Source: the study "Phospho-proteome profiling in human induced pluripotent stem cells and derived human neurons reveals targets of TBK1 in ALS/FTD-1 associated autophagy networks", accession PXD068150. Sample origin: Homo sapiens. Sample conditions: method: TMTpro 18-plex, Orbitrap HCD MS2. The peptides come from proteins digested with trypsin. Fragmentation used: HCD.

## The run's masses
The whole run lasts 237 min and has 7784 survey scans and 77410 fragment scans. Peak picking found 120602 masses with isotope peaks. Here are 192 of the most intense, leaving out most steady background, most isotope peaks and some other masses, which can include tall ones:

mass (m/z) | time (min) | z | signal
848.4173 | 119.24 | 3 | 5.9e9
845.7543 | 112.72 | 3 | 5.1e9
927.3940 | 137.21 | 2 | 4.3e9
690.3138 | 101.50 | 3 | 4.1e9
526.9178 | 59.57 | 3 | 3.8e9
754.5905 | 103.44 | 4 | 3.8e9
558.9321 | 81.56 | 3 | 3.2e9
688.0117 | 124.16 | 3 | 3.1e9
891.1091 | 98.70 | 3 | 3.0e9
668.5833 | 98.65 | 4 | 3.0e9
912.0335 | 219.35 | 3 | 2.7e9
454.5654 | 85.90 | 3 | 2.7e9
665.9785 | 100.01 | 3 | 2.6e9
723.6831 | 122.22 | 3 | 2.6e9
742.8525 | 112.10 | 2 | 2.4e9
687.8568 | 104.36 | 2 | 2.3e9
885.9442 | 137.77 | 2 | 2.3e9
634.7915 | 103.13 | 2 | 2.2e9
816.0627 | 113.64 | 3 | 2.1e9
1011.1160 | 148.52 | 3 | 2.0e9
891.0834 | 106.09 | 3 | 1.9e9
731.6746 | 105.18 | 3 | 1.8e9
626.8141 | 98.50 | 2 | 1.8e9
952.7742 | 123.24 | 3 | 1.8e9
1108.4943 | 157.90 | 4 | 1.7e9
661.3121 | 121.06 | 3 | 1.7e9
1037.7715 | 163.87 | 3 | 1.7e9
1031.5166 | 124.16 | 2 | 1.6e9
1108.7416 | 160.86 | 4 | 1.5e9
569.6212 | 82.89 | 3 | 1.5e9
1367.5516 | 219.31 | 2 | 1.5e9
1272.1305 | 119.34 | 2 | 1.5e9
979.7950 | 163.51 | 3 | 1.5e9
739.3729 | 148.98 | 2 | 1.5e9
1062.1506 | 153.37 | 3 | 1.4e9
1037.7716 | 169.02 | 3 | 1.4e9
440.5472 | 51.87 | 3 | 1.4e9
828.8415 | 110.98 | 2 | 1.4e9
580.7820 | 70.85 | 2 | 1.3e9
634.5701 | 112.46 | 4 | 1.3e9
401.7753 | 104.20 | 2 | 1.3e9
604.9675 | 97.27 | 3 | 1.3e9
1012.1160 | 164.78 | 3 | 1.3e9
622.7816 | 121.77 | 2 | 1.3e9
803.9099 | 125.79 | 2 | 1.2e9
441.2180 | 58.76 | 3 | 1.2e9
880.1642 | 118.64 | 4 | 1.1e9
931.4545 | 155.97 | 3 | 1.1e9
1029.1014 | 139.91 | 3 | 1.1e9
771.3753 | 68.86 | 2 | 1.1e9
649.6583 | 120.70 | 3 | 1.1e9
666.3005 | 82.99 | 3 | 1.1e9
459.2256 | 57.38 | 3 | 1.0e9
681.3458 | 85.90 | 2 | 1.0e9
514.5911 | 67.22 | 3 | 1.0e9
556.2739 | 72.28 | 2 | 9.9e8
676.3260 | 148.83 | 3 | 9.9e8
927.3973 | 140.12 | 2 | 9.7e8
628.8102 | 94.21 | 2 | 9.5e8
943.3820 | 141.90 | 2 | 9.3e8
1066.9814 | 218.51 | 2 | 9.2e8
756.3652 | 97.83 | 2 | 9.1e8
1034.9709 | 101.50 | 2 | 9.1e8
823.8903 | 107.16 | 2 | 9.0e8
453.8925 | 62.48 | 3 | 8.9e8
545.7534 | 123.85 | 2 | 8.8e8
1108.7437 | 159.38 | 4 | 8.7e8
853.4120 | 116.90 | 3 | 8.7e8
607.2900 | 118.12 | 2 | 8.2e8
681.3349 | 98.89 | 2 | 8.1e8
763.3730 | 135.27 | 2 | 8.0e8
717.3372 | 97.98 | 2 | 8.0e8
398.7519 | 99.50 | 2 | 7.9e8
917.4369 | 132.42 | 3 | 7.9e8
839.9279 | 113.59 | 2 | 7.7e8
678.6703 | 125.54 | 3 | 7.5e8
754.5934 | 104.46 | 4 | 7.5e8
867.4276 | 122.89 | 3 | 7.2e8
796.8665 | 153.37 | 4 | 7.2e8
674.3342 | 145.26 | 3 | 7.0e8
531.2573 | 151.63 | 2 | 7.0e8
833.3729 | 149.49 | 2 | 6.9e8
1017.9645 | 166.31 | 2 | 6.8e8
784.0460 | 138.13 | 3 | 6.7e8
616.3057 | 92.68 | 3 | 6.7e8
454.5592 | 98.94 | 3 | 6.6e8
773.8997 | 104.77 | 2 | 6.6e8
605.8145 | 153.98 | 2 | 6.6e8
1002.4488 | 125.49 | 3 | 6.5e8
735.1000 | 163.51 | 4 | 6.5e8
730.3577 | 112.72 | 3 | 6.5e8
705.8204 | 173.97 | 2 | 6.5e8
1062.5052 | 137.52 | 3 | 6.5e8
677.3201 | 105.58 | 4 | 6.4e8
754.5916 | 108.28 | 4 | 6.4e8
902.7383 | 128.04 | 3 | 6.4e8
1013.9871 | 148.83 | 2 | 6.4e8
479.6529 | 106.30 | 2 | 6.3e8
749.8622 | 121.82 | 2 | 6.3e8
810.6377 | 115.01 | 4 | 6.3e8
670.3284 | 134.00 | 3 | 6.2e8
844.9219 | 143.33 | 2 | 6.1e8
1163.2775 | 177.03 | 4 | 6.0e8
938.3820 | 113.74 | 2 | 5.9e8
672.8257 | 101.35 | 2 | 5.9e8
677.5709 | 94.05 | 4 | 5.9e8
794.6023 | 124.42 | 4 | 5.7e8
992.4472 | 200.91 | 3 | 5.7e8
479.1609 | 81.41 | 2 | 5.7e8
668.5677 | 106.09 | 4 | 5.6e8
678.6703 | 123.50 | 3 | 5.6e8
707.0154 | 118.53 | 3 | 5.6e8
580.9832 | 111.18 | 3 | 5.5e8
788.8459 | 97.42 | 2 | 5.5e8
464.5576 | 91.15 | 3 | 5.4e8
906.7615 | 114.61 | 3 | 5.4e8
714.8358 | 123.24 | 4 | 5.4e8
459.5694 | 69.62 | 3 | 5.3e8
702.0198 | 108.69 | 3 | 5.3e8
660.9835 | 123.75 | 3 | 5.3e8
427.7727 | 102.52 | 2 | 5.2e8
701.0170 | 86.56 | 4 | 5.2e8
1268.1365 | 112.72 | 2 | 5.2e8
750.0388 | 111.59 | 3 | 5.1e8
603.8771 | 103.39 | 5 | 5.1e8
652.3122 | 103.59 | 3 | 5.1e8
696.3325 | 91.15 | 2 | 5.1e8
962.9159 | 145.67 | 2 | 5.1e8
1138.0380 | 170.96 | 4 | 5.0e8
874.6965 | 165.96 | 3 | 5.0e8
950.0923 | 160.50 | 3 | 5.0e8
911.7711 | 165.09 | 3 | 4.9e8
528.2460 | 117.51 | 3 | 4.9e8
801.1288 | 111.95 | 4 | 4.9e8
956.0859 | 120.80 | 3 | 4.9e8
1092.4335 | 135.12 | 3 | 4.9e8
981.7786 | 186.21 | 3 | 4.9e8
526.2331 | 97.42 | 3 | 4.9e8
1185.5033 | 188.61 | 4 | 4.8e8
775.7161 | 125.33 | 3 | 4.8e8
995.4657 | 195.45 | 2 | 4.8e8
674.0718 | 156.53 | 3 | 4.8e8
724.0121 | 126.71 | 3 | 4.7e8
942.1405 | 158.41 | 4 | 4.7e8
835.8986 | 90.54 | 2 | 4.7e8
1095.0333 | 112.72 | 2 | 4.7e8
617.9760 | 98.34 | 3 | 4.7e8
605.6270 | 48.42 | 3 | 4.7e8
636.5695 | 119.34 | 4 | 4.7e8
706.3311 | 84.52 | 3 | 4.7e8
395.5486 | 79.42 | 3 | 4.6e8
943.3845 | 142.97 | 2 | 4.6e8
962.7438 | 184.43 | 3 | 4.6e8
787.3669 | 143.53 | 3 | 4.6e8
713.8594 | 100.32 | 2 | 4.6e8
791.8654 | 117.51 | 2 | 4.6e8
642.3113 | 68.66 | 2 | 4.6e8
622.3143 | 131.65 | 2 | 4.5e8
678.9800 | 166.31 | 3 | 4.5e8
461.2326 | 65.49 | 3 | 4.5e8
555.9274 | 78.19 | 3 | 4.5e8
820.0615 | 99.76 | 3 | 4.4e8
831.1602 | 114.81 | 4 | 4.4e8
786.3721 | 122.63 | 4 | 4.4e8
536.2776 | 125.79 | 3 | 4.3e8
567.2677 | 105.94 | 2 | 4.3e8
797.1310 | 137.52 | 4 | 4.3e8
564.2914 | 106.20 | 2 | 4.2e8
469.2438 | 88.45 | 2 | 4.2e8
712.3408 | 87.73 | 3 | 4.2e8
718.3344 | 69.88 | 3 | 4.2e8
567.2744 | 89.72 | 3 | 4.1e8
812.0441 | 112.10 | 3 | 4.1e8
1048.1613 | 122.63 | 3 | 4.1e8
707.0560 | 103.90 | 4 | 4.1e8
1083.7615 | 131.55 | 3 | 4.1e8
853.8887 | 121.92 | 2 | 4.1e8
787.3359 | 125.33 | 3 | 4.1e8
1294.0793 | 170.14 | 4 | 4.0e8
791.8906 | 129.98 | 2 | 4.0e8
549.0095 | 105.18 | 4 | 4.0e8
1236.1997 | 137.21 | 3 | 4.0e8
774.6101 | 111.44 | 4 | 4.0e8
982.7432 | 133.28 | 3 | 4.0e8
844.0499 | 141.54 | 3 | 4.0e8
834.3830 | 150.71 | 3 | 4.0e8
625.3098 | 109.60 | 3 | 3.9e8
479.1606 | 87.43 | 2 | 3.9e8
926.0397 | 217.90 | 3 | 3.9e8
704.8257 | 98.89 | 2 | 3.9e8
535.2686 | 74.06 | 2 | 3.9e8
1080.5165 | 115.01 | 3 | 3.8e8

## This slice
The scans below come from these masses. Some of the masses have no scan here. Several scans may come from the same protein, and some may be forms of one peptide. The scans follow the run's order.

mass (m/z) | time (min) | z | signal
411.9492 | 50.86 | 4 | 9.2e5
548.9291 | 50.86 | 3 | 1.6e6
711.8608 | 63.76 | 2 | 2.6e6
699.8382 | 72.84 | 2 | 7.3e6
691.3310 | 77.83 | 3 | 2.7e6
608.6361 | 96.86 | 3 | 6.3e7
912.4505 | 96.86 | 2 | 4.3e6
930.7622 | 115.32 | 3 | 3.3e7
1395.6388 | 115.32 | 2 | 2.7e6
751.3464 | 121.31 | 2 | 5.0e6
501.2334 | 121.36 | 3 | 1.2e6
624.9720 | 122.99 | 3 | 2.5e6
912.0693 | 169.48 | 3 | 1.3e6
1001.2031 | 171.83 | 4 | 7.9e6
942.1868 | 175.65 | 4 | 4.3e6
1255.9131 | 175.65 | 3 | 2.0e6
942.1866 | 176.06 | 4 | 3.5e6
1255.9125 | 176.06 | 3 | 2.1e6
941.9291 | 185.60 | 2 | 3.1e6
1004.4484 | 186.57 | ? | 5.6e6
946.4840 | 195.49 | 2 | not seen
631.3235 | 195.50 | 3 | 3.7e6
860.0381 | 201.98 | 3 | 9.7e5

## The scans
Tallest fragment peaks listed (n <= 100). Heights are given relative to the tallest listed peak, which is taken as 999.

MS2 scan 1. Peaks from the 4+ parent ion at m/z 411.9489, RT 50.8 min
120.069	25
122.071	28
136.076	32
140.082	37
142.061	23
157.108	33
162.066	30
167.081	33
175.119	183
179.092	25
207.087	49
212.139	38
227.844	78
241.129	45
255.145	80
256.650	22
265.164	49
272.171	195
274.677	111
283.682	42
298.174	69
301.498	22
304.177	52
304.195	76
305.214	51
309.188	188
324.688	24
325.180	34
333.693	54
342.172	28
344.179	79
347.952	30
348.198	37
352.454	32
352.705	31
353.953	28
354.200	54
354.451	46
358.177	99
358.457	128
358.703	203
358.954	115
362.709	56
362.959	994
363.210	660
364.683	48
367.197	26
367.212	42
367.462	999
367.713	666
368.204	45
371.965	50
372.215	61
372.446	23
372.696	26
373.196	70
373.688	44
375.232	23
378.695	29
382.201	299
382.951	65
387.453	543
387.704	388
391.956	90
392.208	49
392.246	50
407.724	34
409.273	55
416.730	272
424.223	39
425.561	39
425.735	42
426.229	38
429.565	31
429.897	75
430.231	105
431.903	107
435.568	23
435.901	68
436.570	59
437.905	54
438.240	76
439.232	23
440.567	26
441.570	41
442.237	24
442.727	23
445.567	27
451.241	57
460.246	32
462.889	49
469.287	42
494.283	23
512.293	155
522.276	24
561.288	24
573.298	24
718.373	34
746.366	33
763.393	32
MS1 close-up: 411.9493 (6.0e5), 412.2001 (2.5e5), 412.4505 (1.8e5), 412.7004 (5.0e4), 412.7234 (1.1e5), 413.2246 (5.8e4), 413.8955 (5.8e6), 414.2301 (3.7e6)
Matches:
1. (tmtpro)-SRS(ph)PS(ph)HTRPR, probability 95%
Fragment assignments: 157.108 y1-H2O, 175.119 y1, 255.145 y2-NH3, 256.650 y4-NH3++, 265.164 y4++, 272.171 y2, 274.677 b2++, 305.214 tag ion, 309.188 b3-H3PO4++, 324.688 y5-H2O++, 325.180 y5-NH3++, 333.693 y5++, 358.177 b3++, 368.204 y6-H3PO4++, 387.453 p-H3PO4++++, 387.704 p-H3PO4++++ isotope, 392.246 b1, 416.730 y7-H3PO4++, 512.293 y4-NH3

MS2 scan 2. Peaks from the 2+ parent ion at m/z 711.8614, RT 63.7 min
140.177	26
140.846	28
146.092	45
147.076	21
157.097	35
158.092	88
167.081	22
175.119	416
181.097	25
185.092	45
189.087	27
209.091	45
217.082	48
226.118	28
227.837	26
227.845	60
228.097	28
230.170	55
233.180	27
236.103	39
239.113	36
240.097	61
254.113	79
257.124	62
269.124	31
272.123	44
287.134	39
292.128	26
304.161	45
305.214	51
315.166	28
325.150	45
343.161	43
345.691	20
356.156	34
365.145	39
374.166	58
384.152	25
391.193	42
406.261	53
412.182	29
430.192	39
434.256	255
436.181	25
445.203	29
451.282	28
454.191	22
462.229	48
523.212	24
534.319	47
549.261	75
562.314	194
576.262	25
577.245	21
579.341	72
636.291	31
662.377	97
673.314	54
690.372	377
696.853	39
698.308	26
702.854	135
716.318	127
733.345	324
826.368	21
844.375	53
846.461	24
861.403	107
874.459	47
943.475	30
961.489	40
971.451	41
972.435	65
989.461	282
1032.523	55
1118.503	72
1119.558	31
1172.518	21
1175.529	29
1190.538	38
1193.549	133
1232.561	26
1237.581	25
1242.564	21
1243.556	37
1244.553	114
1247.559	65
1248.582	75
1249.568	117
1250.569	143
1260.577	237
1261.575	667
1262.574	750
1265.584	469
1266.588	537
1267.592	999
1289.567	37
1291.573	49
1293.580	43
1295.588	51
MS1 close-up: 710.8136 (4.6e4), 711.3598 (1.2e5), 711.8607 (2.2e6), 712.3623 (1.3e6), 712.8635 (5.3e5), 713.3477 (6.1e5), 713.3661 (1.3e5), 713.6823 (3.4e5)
Matches:
1. (tmtpro)-EQQPSSASER, probability 99%
Fragment assignments: 158.092 y1-NH3, 175.119 y1, 254.113 internal PSS-H2O, 272.123 internal PSS, 287.134 y2-NH3, 304.161 y2, 305.214 tag ion, 343.161 internal PSSA, 374.166 y3-NH3, 391.193 y3, 406.261 a1, 430.192 internal PSSAS, 434.256 b1, 445.203 y4-NH3, 462.229 y4, 534.319 a2, 549.261 y5, 562.314 b2, 636.291 y6, 662.377 a3, 690.372 b3, 702.854 p-H2O++, 716.318 y7-NH3, 733.345 y7, 844.375 y8-NH3, 846.461 a5, 861.403 y8, 874.459 b5, 943.475 b6-H2O, 961.489 b6, 971.451 y9-H2O, 972.435 y9-NH3, 989.461 y9, 1032.523 b7, 1119.558 b8

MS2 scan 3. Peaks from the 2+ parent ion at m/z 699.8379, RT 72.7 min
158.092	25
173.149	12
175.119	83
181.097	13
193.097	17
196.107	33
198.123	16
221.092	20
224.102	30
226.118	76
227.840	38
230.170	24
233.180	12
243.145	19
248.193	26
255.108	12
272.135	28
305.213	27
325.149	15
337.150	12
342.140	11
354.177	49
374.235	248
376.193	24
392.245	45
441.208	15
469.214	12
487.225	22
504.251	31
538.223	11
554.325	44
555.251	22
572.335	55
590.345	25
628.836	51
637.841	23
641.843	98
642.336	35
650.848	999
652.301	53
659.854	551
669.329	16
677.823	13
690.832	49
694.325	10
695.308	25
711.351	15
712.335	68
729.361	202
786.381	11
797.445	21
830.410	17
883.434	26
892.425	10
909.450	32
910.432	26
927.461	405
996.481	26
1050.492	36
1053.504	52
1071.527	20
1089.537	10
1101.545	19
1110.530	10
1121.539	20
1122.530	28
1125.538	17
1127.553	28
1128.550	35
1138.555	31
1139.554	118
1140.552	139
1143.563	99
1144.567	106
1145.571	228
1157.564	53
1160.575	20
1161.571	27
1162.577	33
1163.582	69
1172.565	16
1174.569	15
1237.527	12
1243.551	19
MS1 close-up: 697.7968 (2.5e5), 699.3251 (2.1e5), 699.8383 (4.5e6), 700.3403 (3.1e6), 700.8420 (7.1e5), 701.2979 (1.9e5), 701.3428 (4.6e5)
Matches:
1. (tmtpro)-S(ph)PTPQQSNR, probability 99%
Fragment assignments: 158.092 y1-NH3, 175.119 y1, 198.123 internal PQ-CO, 226.118 internal PQ, 272.135 y2-NH3, 305.213 tag ion, 354.177 internal PQQ, 376.193 y3, 441.208 internal PQQS, 487.225 y4-NH3, 504.251 y4, 555.251 internal PQQSN, 572.335 b3-H3PO4, 650.848 p-H3PO4++, 652.301 b3-H2O, 690.832 p-H2O++, 711.351 y6-H2O, 712.335 y6-NH3, 729.361 y6, 797.445 b5-H3PO4, 830.410 y7, 909.450 y8-H2O, 910.432 y8-NH3, 927.461 y8

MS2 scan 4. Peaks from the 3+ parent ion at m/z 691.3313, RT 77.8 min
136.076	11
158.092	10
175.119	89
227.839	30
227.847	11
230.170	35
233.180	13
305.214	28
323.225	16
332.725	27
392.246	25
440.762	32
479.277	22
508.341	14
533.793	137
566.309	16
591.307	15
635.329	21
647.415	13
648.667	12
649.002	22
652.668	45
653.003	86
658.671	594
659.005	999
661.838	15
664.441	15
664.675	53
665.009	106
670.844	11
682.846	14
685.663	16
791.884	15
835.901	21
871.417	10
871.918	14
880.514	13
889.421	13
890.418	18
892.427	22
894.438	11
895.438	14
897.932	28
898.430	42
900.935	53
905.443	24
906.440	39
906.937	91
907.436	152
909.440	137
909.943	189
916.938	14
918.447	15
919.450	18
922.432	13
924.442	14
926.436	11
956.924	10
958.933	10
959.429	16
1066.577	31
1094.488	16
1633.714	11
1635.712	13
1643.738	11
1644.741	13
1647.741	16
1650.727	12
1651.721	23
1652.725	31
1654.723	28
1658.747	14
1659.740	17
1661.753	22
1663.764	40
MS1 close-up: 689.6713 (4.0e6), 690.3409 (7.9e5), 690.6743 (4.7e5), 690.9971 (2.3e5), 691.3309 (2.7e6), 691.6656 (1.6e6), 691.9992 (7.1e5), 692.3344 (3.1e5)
Matches:
1. (tmtpro)-SSSS(ph)ASDGESEGK(tmtpro)R, probability 60%
2. (tmtpro)-SSSSAS(ph)DGESEGK(tmtpro)R, probability 35%
Fragment assignments (best match): 158.092 y1-NH3, 175.119 y1, 305.214 tag ion, 332.725 y3++, 392.246 b1, 440.762 y5++, 479.277 b2, 533.793 y7++, 566.309 b3, 591.307 y8++, 635.329 b4-H3PO4, 647.415 y3-NH3, 658.671 p-H3PO4+++, 659.005 p-H3PO4+++ isotope, 664.441 y3, 791.884 y13-H3PO4++, 880.514 y5, 1066.577 y7, 1094.488 b9-H3PO4

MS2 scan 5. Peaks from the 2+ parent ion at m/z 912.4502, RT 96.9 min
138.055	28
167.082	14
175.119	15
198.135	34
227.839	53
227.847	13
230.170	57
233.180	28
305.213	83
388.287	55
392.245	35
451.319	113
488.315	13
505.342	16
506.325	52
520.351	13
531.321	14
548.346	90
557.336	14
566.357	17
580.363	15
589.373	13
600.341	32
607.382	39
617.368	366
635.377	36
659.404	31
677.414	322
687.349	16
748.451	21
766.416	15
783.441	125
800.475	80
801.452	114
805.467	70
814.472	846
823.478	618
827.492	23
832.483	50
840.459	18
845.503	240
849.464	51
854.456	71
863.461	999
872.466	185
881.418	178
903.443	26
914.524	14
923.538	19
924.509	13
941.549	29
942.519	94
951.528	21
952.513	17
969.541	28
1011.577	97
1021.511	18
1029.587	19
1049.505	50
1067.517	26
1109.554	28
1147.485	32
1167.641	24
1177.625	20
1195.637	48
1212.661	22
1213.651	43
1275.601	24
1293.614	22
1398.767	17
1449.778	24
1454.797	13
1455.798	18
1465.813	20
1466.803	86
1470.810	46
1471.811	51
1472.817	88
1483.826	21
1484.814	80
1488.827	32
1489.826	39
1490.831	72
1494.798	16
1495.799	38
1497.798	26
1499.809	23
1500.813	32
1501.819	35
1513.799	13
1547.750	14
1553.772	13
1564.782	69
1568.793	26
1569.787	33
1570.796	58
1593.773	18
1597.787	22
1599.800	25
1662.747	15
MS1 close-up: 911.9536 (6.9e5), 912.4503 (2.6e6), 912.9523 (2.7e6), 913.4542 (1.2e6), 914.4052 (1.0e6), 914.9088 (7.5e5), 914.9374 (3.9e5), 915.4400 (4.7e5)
Matches:
1. (tmtpro)-SRS(ph)PS(ph)PAPEK(tmtpro), probability 99%
Fragment assignments: 305.213 tag ion, 392.245 b1, 451.319 y1, 520.351 a2, 531.321 b2-NH3, 548.346 b2, 580.363 y2, 617.368 b3-H3PO4, 659.404 y3-H2O, 677.414 y3, 687.349 a3, 748.451 y4, 827.492 y5-H2O, 845.503 y5, 863.461 p-H3PO4++, 881.418 b5-H3PO4, 903.443 p-H2O++, 914.524 y6-H3PO4, 1011.577 y7-H3PO4, 1049.505 b7-H3PO4, 1109.554 y7, 1147.485 b7, 1275.601 b9-H3PO4

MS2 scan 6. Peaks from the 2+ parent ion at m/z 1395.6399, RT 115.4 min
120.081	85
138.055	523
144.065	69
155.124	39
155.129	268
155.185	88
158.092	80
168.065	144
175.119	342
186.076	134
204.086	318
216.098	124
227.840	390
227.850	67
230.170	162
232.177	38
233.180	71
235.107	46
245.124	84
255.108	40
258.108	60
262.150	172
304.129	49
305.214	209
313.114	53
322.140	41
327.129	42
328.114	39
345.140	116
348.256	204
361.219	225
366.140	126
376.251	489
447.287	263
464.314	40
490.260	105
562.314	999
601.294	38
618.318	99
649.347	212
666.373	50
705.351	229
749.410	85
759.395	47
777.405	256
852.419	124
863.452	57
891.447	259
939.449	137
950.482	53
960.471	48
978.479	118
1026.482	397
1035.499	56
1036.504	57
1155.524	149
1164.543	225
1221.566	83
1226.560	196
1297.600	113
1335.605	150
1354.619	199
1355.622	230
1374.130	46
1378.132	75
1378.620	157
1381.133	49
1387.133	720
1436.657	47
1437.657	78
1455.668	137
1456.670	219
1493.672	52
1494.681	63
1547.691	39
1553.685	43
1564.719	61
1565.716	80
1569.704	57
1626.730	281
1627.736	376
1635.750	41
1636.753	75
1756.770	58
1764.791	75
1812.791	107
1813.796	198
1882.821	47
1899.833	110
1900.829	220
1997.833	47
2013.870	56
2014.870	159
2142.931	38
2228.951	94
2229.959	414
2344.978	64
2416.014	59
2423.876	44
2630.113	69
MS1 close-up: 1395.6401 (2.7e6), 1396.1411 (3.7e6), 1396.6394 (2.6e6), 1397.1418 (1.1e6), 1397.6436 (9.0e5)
Matches:
1. (tmtpro)-AADSQNSGEGNTGAAESSFSQEVSR, probability 99%
Fragment assignments: 120.081 immonium F, 158.092 y1-NH3, 175.119 y1, 216.098 internal SQ, 235.107 internal SF, 245.124 y2-NH3, 258.108 internal QE, 262.150 y2, 304.129 internal SSF-H2O, 305.214 tag ion, 322.140 internal SSF, 327.129 internal SQE-H2O, 345.140 internal SQE, 348.256 a1, 361.219 y3, 376.251 b1, 447.287 b2, 490.260 y4, 562.314 b3, 601.294 y5-NH3, 618.318 y5, 649.347 b4, 705.351 y6, 749.410 a5, 759.395 b5-H2O, 777.405 b5, 852.419 y7, 863.452 a6, 891.447 b6, 939.449 y8, 950.482 a7, 960.471 b7-H2O, 978.479 b7, 1026.482 y9, 1035.499 b8, 1036.504 b8 isotope, 1155.524 y10, 1164.543 b9, 1221.566 b10, 1226.560 y11, 1297.600 y12, 1335.605 b11, 1354.619 y13, 1355.622 y13 isotope, 1387.133 p-NH3++, 1436.657 b12, 1437.657 y14-H2O, 1455.668 y14, 1456.670 y14 isotope, 1493.672 b13, 1494.681 b13 isotope, 1547.691 b14-NH3, 1564.719 b14, 1565.716 b14 isotope, 1569.704 y15, 1626.730 y16, 1627.736 y16 isotope, 1635.750 b15, 1636.753 b15 isotope, 1764.791 b16, 1812.791 y18, 1813.796 y18 isotope, 1899.833 y19, 1900.829 y19 isotope, 2013.870 y20, 2228.951 y22

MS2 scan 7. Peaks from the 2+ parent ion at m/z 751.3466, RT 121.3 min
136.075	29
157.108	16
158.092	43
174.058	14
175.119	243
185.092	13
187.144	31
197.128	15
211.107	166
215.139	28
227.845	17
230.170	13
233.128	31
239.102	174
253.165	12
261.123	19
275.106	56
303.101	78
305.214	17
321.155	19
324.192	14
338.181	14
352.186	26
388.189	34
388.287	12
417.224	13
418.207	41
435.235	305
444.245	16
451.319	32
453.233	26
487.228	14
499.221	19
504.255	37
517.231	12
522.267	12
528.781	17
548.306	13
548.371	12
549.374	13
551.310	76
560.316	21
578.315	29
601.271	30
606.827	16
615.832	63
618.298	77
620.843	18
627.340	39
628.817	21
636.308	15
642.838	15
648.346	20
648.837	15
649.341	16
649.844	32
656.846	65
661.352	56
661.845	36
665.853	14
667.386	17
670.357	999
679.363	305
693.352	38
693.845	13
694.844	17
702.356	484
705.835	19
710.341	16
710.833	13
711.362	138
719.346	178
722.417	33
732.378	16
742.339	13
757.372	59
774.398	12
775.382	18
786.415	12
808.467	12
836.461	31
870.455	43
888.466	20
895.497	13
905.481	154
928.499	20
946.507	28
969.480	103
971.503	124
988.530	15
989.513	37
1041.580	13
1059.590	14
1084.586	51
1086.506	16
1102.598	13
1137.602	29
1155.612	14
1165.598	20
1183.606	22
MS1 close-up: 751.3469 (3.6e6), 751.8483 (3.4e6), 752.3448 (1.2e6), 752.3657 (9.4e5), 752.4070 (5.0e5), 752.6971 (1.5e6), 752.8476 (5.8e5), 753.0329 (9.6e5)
Matches:
1. (ac)-MEITIRNS(ph)PYR, probability 95%
Fragment assignments: 136.075 immonium Y, 157.108 y1-H2O, 158.092 y1-NH3, 174.058 b1, 175.119 y1, 275.106 a2, 303.101 b2, 321.155 y2-NH3, 338.181 y2, 388.189 a3, 417.224 y3-H2O, 418.207 y3-NH3, 435.235 y3, 444.245 y7-H3PO4++, 499.221 b4-H2O, 504.255 y4-H3PO4, 517.231 b4, 551.310 y9-H3PO4++, 615.832 y10-H3PO4++, 618.298 y5-H3PO4, 702.356 p-H3PO4++, 742.339 p-H2O++, 774.398 y6-H3PO4, 786.415 b6, 969.480 b8-H3PO4, 988.530 y8-H3PO4, 1086.506 y8

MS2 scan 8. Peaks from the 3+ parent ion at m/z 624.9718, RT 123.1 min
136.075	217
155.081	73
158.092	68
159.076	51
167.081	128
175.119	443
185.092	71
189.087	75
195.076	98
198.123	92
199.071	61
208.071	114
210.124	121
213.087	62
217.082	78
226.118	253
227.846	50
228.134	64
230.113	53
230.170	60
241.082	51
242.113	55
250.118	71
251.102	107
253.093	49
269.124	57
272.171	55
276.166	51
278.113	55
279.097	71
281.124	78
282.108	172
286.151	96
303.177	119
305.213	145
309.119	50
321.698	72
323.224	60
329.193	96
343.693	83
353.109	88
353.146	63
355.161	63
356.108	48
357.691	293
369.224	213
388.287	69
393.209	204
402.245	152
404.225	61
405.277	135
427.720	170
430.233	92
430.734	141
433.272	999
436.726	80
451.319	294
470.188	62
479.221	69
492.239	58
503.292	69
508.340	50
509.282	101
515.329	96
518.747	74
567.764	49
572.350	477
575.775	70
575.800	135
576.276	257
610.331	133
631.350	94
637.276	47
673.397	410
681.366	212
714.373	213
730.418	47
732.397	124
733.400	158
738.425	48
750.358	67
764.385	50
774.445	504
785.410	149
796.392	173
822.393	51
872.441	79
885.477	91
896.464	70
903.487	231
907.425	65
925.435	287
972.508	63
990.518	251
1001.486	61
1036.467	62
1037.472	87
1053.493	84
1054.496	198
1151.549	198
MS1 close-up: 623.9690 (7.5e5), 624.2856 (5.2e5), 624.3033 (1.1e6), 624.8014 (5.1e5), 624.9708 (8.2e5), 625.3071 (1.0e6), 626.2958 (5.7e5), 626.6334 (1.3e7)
Matches:
1. (tmtpro)-QPS(ph)DASETTGLVQR, probability 99%
Fragment assignments: 158.092 y1-NH3, 175.119 y1, 286.151 y2-NH3, 303.177 y2, 305.213 tag ion, 402.245 y3, 405.277 a1, 433.272 b1, 515.329 y4, 572.350 y5, 673.397 y6, 714.373 b4-H3PO4, 774.445 y7, 785.410 b5-H3PO4, 872.441 b6-H3PO4, 885.477 y8-H2O, 903.487 y8, 972.508 y9-H2O, 990.518 y9, 1001.486 b7-H3PO4

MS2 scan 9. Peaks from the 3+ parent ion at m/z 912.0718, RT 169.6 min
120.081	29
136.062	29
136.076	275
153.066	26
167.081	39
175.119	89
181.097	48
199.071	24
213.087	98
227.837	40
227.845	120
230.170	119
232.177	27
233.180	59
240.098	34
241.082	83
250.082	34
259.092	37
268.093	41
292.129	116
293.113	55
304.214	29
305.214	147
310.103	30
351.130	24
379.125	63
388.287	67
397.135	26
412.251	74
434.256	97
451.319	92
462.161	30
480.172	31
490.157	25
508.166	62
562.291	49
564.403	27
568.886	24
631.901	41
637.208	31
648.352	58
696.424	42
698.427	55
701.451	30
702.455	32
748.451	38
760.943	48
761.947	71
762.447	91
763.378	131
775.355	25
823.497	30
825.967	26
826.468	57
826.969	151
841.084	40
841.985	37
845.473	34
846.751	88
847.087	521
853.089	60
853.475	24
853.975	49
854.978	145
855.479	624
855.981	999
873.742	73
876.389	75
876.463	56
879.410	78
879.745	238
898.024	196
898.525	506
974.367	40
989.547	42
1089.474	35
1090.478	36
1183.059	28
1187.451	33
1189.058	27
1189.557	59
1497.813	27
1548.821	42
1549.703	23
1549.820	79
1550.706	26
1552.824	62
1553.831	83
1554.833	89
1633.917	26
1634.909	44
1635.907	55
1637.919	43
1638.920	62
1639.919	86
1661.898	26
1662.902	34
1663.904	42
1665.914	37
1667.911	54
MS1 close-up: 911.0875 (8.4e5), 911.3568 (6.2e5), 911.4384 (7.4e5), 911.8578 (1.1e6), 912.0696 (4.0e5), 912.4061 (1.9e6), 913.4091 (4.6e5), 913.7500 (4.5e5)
Matches:
1. (tmtpro)-EVDDILGEGS(ph)DDS(ph)DSEK(tmtpro)R, probability 90%
Fragment assignments: 175.119 y1, 304.214 y2++, 305.214 tag ion, 412.251 y4++, 434.256 b1, 648.352 b3, 763.378 b4, 823.497 y4, 876.463 b5, 879.410 p-H3PO4+++, 879.745 p-H3PO4+++ isotope, 989.547 b6

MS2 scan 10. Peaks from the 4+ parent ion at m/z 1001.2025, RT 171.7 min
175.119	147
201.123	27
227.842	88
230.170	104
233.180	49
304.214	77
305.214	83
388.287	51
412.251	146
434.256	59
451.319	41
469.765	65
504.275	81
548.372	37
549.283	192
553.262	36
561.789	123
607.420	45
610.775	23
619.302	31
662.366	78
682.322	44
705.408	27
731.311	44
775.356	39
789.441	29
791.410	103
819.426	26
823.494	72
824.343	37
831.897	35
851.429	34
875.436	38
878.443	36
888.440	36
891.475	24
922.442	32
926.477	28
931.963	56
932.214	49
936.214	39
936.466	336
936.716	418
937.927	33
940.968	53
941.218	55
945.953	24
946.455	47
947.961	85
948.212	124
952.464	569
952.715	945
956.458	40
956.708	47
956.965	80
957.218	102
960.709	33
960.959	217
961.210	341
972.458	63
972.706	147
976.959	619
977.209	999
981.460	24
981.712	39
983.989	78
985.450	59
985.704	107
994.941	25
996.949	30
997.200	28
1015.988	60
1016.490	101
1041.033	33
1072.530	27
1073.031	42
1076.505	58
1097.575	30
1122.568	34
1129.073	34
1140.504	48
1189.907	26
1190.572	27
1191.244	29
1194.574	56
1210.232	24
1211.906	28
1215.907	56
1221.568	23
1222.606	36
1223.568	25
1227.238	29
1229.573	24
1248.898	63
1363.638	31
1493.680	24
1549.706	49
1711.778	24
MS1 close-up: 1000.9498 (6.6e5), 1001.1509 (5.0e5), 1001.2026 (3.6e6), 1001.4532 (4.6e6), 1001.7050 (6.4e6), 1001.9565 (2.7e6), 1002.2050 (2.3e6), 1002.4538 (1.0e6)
Against scan 9, this peptide measures about 1267.59 Da heavier. Shared peaks include scan 9's b1, y1, y2++, y4 and y4++.
Matches:
1. (tmtpro)-EDLESM(ox)DK(tmtpro)EVDDILGEGS(ph)DDS(ph)DSEK(tmtpro)R, probability 99%
Fragment assignments: 175.119 y1, 304.214 y2++, 305.214 tag ion, 412.251 y4++, 434.256 b1, 469.765 y5++, 504.275 y6-H3PO4++, 549.283 b2, 553.262 y6++, 561.789 y7-H3PO4++, 607.420 y2, 610.775 y7++, 619.302 y8-H3PO4++, 662.366 b3, 731.311 y10-H3PO4++, 791.410 b4, 823.494 y4, 824.343 y12-H3PO4++, 851.429 b9++, 878.443 b5, 994.941 y15-H3PO4++, 996.949 p-NH3++++, 997.200 p-NH3++++ isotope, 1015.988 b12++, 1016.490 b12++ isotope, 1072.530 b13++, 1073.031 b13++ isotope, 1076.505 b7-CH4SO, 1122.568 y7-H3PO4, 1129.073 b14++, 1140.504 b7

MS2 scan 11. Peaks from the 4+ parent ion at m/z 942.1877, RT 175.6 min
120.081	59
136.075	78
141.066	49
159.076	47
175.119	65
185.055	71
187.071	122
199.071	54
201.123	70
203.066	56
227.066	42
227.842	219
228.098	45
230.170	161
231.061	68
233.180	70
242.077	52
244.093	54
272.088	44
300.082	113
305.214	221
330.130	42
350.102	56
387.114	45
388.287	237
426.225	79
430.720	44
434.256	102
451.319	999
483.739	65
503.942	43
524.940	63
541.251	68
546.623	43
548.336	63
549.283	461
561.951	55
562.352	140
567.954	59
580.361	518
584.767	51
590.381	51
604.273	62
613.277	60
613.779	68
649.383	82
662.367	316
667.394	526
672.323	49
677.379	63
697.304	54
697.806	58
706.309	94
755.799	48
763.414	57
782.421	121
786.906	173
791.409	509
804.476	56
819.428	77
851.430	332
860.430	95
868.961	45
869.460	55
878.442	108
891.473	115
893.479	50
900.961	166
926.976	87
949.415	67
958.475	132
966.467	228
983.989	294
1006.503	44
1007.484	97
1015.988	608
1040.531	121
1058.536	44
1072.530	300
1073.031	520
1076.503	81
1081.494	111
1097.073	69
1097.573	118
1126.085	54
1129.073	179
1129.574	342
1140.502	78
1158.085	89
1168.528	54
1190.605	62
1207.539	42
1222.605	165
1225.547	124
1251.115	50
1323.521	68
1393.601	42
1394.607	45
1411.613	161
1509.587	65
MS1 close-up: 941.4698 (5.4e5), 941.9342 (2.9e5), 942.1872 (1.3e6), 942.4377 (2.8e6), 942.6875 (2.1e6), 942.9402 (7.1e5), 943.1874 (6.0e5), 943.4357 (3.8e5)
Relative to scan 10, this peptide measures about 236.06 Da lighter. The peaks in common include scan 10's b3, b4, b5, b7, b9++, b12++, b13++ and b14++.
Matches:
1. (tmtpro)-EDLESM(ox)DK(tmtpro)EVDDILGEGSDDS(ph)DSEK(tmtpro), probability 99%
Fragment assignments: 159.076 internal GE-CO, 185.055 internal SD-H2O, 187.071 internal GE, 203.066 internal SD, 231.061 internal DD, 244.093 internal GEG, 305.214 tag ion, 330.130 internal VDD, 350.102 internal SM(ox)D, 426.225 y5-H3PO4++, 434.256 b1, 451.319 y1, 483.739 y6-H3PO4++, 541.251 y7-H3PO4++, 548.336 internal DK(tmtpro), 549.283 b2, 562.352 y2-H2O, 580.361 y2, 584.767 y8-H3PO4++, 613.277 y9-H3PO4++, 613.779 y9-H3PO4++ isotope, 649.383 y3-H2O, 662.367 b3, 667.394 y3, 677.379 internal DK(tmtpro)E, 706.309 y11-H3PO4++, 763.414 a4, 782.421 y4, 786.906 b8++, 791.409 b4, 851.430 b9++, 860.430 b5-H2O, 878.442 b5, 900.961 b10++, 949.415 y5, 958.475 b11++, 966.467 y6-H3PO4, 1015.988 b12++, 1072.530 b13++, 1073.031 b13++ isotope, 1076.503 b7-CH4SO, 1081.494 y7-H3PO4, 1129.073 b14++, 1129.574 b14++ isotope, 1140.502 b7, 1168.528 y8-H3PO4, 1225.547 y9-H3PO4, 1323.521 y9, 1411.613 y11-H3PO4, 1509.587 y11

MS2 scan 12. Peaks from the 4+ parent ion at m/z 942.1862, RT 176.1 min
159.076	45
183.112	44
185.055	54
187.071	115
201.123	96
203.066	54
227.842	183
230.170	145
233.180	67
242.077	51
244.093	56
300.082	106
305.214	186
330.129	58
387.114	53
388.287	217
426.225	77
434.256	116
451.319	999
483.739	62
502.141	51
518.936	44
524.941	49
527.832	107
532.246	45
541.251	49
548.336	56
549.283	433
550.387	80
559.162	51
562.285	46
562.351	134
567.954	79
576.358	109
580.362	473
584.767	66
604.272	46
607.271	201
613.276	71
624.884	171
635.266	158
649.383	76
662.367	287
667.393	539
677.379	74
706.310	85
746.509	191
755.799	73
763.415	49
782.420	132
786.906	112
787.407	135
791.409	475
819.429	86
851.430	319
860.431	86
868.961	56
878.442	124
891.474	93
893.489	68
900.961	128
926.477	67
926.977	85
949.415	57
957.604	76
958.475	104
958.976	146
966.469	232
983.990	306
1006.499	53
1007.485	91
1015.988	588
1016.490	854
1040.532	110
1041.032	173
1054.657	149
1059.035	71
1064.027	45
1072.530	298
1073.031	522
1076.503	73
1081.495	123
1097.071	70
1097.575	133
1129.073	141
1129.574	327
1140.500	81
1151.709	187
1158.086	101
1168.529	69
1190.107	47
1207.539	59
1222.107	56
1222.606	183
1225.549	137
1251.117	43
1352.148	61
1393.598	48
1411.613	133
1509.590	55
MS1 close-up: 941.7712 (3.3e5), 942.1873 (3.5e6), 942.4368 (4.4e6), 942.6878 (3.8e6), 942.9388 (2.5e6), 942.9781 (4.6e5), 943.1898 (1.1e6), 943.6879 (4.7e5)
Same precursor as scan 11. Shared peaks include scan 11's b13++, b14++, y1, y2, y3, y4, y5 and y11.
Matches:
1. (tmtpro)-EDLESM(ox)DK(tmtpro)EVDDILGEGSDDS(ph)DSEK(tmtpro), probability 99%
Fragment assignments: 159.076 internal GE-CO, 185.055 internal SD-H2O, 187.071 internal GE, 203.066 internal SD, 244.093 internal GEG, 305.214 tag ion, 330.129 internal VDD, 426.225 y5-H3PO4++, 434.256 b1, 451.319 y1, 483.739 y6-H3PO4++, 541.251 y7-H3PO4++, 548.336 internal DK(tmtpro), 549.283 b2, 562.351 y2-H2O, 580.362 y2, 584.767 y8-H3PO4++, 613.276 y9-H3PO4++, 649.383 y3-H2O, 662.367 b3, 667.393 y3, 677.379 internal DK(tmtpro)E, 706.310 y11-H3PO4++, 763.415 a4, 782.420 y4, 786.906 b8++, 787.407 b8++ isotope, 791.409 b4, 851.430 b9++, 860.431 b5-H2O, 878.442 b5, 900.961 b10++, 949.415 y5, 958.475 b11++, 958.976 b11++ isotope, 966.469 y6-H3PO4, 1015.988 b12++, 1016.490 b12++ isotope, 1072.530 b13++, 1073.031 b13++ isotope, 1076.503 b7-CH4SO, 1081.495 y7-H3PO4, 1129.073 b14++, 1129.574 b14++ isotope, 1140.500 b7, 1168.529 y8-H3PO4, 1222.107 b16++, 1225.549 y9-H3PO4, 1411.613 y11-H3PO4, 1509.590 y11

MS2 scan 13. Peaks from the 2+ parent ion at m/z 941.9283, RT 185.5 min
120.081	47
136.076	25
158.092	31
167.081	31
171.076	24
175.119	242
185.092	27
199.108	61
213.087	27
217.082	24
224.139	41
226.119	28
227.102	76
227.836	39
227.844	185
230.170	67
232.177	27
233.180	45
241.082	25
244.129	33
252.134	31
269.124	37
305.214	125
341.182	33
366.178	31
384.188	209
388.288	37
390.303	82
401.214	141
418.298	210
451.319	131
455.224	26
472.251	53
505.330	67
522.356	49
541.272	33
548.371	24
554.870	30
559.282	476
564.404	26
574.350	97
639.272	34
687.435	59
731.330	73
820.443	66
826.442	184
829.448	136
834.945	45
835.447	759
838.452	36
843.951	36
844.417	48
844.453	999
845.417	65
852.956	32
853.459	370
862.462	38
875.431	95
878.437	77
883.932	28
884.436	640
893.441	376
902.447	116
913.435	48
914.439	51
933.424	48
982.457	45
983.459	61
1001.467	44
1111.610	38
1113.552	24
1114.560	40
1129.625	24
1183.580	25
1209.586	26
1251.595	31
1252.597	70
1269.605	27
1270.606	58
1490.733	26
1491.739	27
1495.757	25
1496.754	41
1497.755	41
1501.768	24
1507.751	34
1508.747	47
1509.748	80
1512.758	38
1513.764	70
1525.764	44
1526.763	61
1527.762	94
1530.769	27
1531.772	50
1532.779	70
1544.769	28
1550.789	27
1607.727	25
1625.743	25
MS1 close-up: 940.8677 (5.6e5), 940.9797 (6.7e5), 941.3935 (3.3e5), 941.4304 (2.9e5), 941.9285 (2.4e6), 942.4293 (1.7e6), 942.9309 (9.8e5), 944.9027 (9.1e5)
Matches:
1. (tmtpro)-LSS(ph)LSS(ph)LGDSAPER, probability 85%
2. (tmtpro)-LSS(ph)LS(ph)SLGDSAPER, probability 10%
Fragment assignments (best match): 158.092 y1-NH3, 175.119 y1, 305.214 tag ion, 384.188 y3-NH3, 390.303 a1, 401.214 y3, 418.298 b1, 455.224 y4-NH3, 472.251 y4, 505.330 b2, 541.272 y5-H2O, 559.282 y5, 574.350 b3-H3PO4, 687.435 b4-H3PO4, 731.330 y7, 844.417 y8, 913.435 y9-H3PO4, 914.439 y9-H3PO4 isotope, 933.424 p-NH3++, 1113.552 y11-H3PO4

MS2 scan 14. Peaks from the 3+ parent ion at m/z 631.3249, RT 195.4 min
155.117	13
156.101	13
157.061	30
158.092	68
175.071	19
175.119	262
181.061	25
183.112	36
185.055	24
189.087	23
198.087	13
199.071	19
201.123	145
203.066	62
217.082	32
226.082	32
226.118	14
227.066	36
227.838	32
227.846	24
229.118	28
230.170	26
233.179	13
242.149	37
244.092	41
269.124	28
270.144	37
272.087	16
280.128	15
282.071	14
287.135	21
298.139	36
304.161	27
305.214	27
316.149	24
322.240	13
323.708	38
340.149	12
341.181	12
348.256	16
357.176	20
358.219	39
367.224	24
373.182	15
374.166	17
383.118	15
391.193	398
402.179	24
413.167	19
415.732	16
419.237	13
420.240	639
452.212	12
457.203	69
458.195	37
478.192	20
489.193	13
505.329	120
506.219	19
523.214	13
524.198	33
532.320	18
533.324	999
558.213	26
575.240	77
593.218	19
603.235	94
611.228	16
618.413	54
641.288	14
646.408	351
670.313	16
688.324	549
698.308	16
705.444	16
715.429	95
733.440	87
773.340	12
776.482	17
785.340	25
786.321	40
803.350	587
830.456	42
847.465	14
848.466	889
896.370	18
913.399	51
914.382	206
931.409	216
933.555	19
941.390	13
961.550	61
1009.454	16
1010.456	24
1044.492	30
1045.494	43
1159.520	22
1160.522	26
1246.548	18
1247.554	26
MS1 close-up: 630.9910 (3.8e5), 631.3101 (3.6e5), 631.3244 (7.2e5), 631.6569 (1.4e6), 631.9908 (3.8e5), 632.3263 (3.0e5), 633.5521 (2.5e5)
Matches:
1. (tmtpro)-DLLSDLQDIS(-h2o)DSER, probability 90%
Fragment assignments: 155.117 internal IS(-h2o)-CO, 157.061 internal S(-h2o)D-CO, 158.092 y1-NH3, 175.071 internal SD-CO, 175.119 y1, 183.112 internal IS(-h2o), 185.055 internal S(-h2o)D, 189.087 internal SE-CO, 199.071 internal SE-H2O, 201.123 internal LS, 203.066 internal SD, 217.082 internal SE, 229.118 internal DL, 242.149 internal LQ, 244.092 internal QD, 272.087 internal S(-h2o)DS, 280.128 internal DIS(-h2o)-H2O, 287.135 y2-NH3, 298.139 internal DIS(-h2o), 304.161 y2, 305.214 tag ion, 316.149 internal LSD, 357.176 internal DLQ, 373.182 y3-H2O, 374.166 y3-NH3, 391.193 y3, 402.179 y7++, 413.167 internal DIS(-h2o)D, 420.240 b1, 457.203 y8-H2O++, 489.193 y4-NH3, 505.329 a2, 506.219 y4, 533.324 b2, 558.213 y5-NH3, 575.240 y5, 618.413 a3, 646.408 b3, 670.313 y6-H2O, 688.324 y6, 705.444 a4, 715.429 b4-H2O, 733.440 b4, 785.340 y7-H2O, 786.321 y7-NH3, 803.350 y7, 830.456 b5-H2O, 848.466 b5, 913.399 y8-H2O, 914.382 y8-NH3, 931.409 y8, 933.555 a6, 961.550 b6, 1044.492 y9, 1159.520 y10, 1160.522 y10 isotope, 1246.548 y11, 1247.554 y11 isotope

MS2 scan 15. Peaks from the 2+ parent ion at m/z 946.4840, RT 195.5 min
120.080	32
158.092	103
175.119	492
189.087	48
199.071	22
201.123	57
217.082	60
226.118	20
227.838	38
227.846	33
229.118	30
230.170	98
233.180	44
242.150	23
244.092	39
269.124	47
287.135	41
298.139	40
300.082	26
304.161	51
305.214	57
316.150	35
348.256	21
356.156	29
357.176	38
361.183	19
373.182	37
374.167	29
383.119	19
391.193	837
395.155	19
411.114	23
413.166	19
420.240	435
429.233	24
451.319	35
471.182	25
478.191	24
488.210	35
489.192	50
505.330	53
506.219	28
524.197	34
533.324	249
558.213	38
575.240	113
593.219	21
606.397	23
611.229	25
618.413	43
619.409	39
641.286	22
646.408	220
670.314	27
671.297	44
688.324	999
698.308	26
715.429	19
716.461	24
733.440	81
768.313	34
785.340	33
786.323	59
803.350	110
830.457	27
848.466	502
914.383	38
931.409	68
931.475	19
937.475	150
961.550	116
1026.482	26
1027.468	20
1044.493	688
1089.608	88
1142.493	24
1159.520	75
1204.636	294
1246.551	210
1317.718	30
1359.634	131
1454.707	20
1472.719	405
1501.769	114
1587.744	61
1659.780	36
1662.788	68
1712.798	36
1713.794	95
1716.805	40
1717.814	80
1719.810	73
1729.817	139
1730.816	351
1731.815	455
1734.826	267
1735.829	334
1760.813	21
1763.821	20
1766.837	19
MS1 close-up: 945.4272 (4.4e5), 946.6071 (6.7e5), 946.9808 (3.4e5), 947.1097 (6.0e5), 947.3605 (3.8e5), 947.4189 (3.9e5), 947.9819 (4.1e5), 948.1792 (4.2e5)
The same neutral mass as scan 14, at another charge and at about the same time. Shared peaks include that scan's y4, y5, y6, y7, y8, y9, y10 and y11.
Matches:
1. (tmtpro)-DLLSDLQDIS(-h2o)DSER, probability 90%
Fragment assignments: 158.092 y1-NH3, 175.119 y1, 189.087 internal SE-CO, 199.071 internal SE-H2O, 201.123 internal LS, 217.082 internal SE, 229.118 internal DL, 242.150 internal LQ, 244.092 internal QD, 287.135 y2-NH3, 298.139 internal DIS(-h2o), 304.161 y2, 305.214 tag ion, 316.150 internal LSD, 357.176 internal DLQ, 373.182 y3-H2O, 374.167 y3-NH3, 391.193 y3, 413.166 internal DIS(-h2o)D, 420.240 b1, 429.233 internal LLSD, 488.210 y4-H2O, 489.192 y4-NH3, 505.330 a2, 506.219 y4, 533.324 b2, 558.213 y5-NH3, 575.240 y5, 618.413 a3, 646.408 b3, 670.314 y6-H2O, 671.297 y6-NH3, 688.324 y6, 715.429 b4-H2O, 733.440 b4, 785.340 y7-H2O, 786.323 y7-NH3, 803.350 y7, 830.457 b5-H2O, 848.466 b5, 914.383 y8-NH3, 931.409 y8, 937.475 p-H2O++, 961.550 b6, 1026.482 y9-H2O, 1027.468 y9-NH3, 1044.493 y9, 1089.608 b7, 1142.493 y10-NH3, 1159.520 y10, 1204.636 b8, 1246.551 y11, 1317.718 b9, 1359.634 y12, 1454.707 y13-H2O, 1472.719 y13, 1501.769 b11

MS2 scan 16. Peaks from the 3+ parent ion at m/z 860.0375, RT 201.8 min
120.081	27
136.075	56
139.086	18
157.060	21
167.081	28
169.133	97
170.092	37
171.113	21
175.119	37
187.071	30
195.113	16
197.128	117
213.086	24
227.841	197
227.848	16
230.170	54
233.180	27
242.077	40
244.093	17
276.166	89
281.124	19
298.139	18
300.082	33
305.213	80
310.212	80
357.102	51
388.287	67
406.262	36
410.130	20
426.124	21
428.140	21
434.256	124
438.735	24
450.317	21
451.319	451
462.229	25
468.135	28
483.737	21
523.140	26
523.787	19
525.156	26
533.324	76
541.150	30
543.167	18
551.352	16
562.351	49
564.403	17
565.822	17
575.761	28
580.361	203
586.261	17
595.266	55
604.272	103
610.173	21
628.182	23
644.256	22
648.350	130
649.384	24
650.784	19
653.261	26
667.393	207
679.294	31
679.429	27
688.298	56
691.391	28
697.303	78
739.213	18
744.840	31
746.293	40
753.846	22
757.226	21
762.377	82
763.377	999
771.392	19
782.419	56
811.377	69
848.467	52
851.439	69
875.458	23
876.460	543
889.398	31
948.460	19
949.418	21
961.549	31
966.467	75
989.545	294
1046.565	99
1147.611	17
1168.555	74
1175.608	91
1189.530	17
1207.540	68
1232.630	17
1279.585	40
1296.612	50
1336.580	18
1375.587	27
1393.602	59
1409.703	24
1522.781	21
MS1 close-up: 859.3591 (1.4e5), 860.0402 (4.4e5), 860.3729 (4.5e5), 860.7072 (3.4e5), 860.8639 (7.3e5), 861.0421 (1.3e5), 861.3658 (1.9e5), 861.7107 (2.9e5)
Compared with scan 9, this peptide measures about 156.10 Da lighter. Recurring here: that scan's b1, b3, b4, b5 and b6. Shifted by that mass: that scan's y4 to 667.393 (y3 here).
Matches:
1. (tmtpro)-EVDDILGEGS(ph)DDS(ph)DSEK(tmtpro), probability 99%
Fragment assignments: 171.113 internal LG, 187.071 internal GE, 244.093 internal GEG, 305.213 tag ion, 406.262 a1, 434.256 b1, 451.319 y1, 483.737 y6-H3PO4++, 533.324 b2, 562.351 y2-H2O, 580.361 y2, 644.256 y14+++, 648.350 b3, 649.384 y3-H2O, 653.261 y9-H3PO4++, 667.393 y3, 746.293 y11-H3PO4++, 763.377 b4, 782.419 y4, 848.467 a5, 851.439 y5-H3PO4, 876.460 b5, 949.418 y5, 961.549 a6, 966.467 y6-H3PO4, 989.545 b6, 1046.565 b7, 1147.611 a8, 1175.608 b8, 1232.630 b9

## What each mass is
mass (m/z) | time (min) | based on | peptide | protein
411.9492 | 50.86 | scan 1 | (tmtpro)-SRS(ph)PS(ph)HTRPR | SRRM1
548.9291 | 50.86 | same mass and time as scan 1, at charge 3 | (tmtpro)-SRS(ph)PS(ph)HTRPR | SRRM1
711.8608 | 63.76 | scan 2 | (tmtpro)-EQQPSSASER | TPR
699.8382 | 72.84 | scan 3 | (tmtpro)-S(ph)PTPQQSNR | SRRM1
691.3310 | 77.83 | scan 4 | (tmtpro)-SSSS(ph)ASDGESEGK(tmtpro)R (site uncertain) | CTDP1
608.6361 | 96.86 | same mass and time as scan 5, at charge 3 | (tmtpro)-SRS(ph)PS(ph)PAPEK(tmtpro) | SRRM1
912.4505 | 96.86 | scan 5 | (tmtpro)-SRS(ph)PS(ph)PAPEK(tmtpro) | SRRM1
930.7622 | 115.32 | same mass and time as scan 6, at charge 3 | (tmtpro)-AADSQNSGEGNTGAAESSFSQEVSR | TPR
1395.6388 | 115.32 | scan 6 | (tmtpro)-AADSQNSGEGNTGAAESSFSQEVSR | TPR
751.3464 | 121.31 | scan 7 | (ac)-MEITIRNS(ph)PYR | CDK11A (or a close relative)
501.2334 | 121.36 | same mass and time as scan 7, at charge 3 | (ac)-MEITIRNS(ph)PYR | CDK11A (or a close relative)
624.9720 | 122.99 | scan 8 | (tmtpro)-QPS(ph)DASETTGLVQR | ARHGEF11
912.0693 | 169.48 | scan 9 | (tmtpro)-EVDDILGEGS(ph)DDS(ph)DSEK(tmtpro)R | CTDP1
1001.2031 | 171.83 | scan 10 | (tmtpro)-EDLESM(ox)DK(tmtpro)EVDDILGEGS(ph)DDS(ph)DSEK(tmtpro)R | CTDP1
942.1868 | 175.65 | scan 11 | (tmtpro)-EDLESM(ox)DK(tmtpro)EVDDILGEGSDDS(ph)DSEK(tmtpro) | CTDP1
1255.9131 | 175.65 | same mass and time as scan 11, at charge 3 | (tmtpro)-EDLESM(ox)DK(tmtpro)EVDDILGEGSDDS(ph)DSEK(tmtpro) | CTDP1
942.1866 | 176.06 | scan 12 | (tmtpro)-EDLESM(ox)DK(tmtpro)EVDDILGEGSDDS(ph)DSEK(tmtpro) | CTDP1
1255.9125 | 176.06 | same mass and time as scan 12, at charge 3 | (tmtpro)-EDLESM(ox)DK(tmtpro)EVDDILGEGSDDS(ph)DSEK(tmtpro) | CTDP1
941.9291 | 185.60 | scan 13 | (tmtpro)-LSS(ph)LSS(ph)LGDSAPER (site uncertain) | ARHGEF11
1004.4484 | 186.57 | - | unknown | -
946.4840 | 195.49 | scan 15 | (tmtpro)-DLLSDLQDIS(-h2o)DSER | CDK11A (or a close relative)
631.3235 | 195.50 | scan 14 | (tmtpro)-DLLSDLQDIS(-h2o)DSER | CDK11A (or a close relative)
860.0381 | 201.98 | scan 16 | (tmtpro)-EVDDILGEGS(ph)DDS(ph)DSEK(tmtpro) | CTDP1

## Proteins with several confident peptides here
- Scans 1, 3 and 5: 3 peptides of Serine/arginine repetitive matrix protein 1 (SRRM1, Q8IYB3). These scans cover residues 207-216, 290-299 and 414-422 of its 904 residues.
- Scans 2 and 6: 2 peptides of Nucleoprotein TPR (TPR, P12270). These scans cover residues 2031-2065 of its 2363 residues.
- Scans 4, 9, 10, 11, 12 and 16: 5 peptides of RNA polymerase II subunit A C-terminal domain phosphatase (CTDP1, Q9Y5B0). These scans cover residues 469-482 and 852-877 of its 961 residues.
- Scans 7, 14 and 15: 2 peptides of Cyclin-dependent kinase 11A (CDK11A, Q9UQ88). These scans cover residues 58-68 and 262-275 of its 783 residues. Each could also come from a close relative.
- Scans 8 and 13: 2 peptides of Rho guanine nucleotide exchange factor 11 (ARHGEF11, O15085). These scans cover residues 12-25 and 33-46 of its 1522 residues.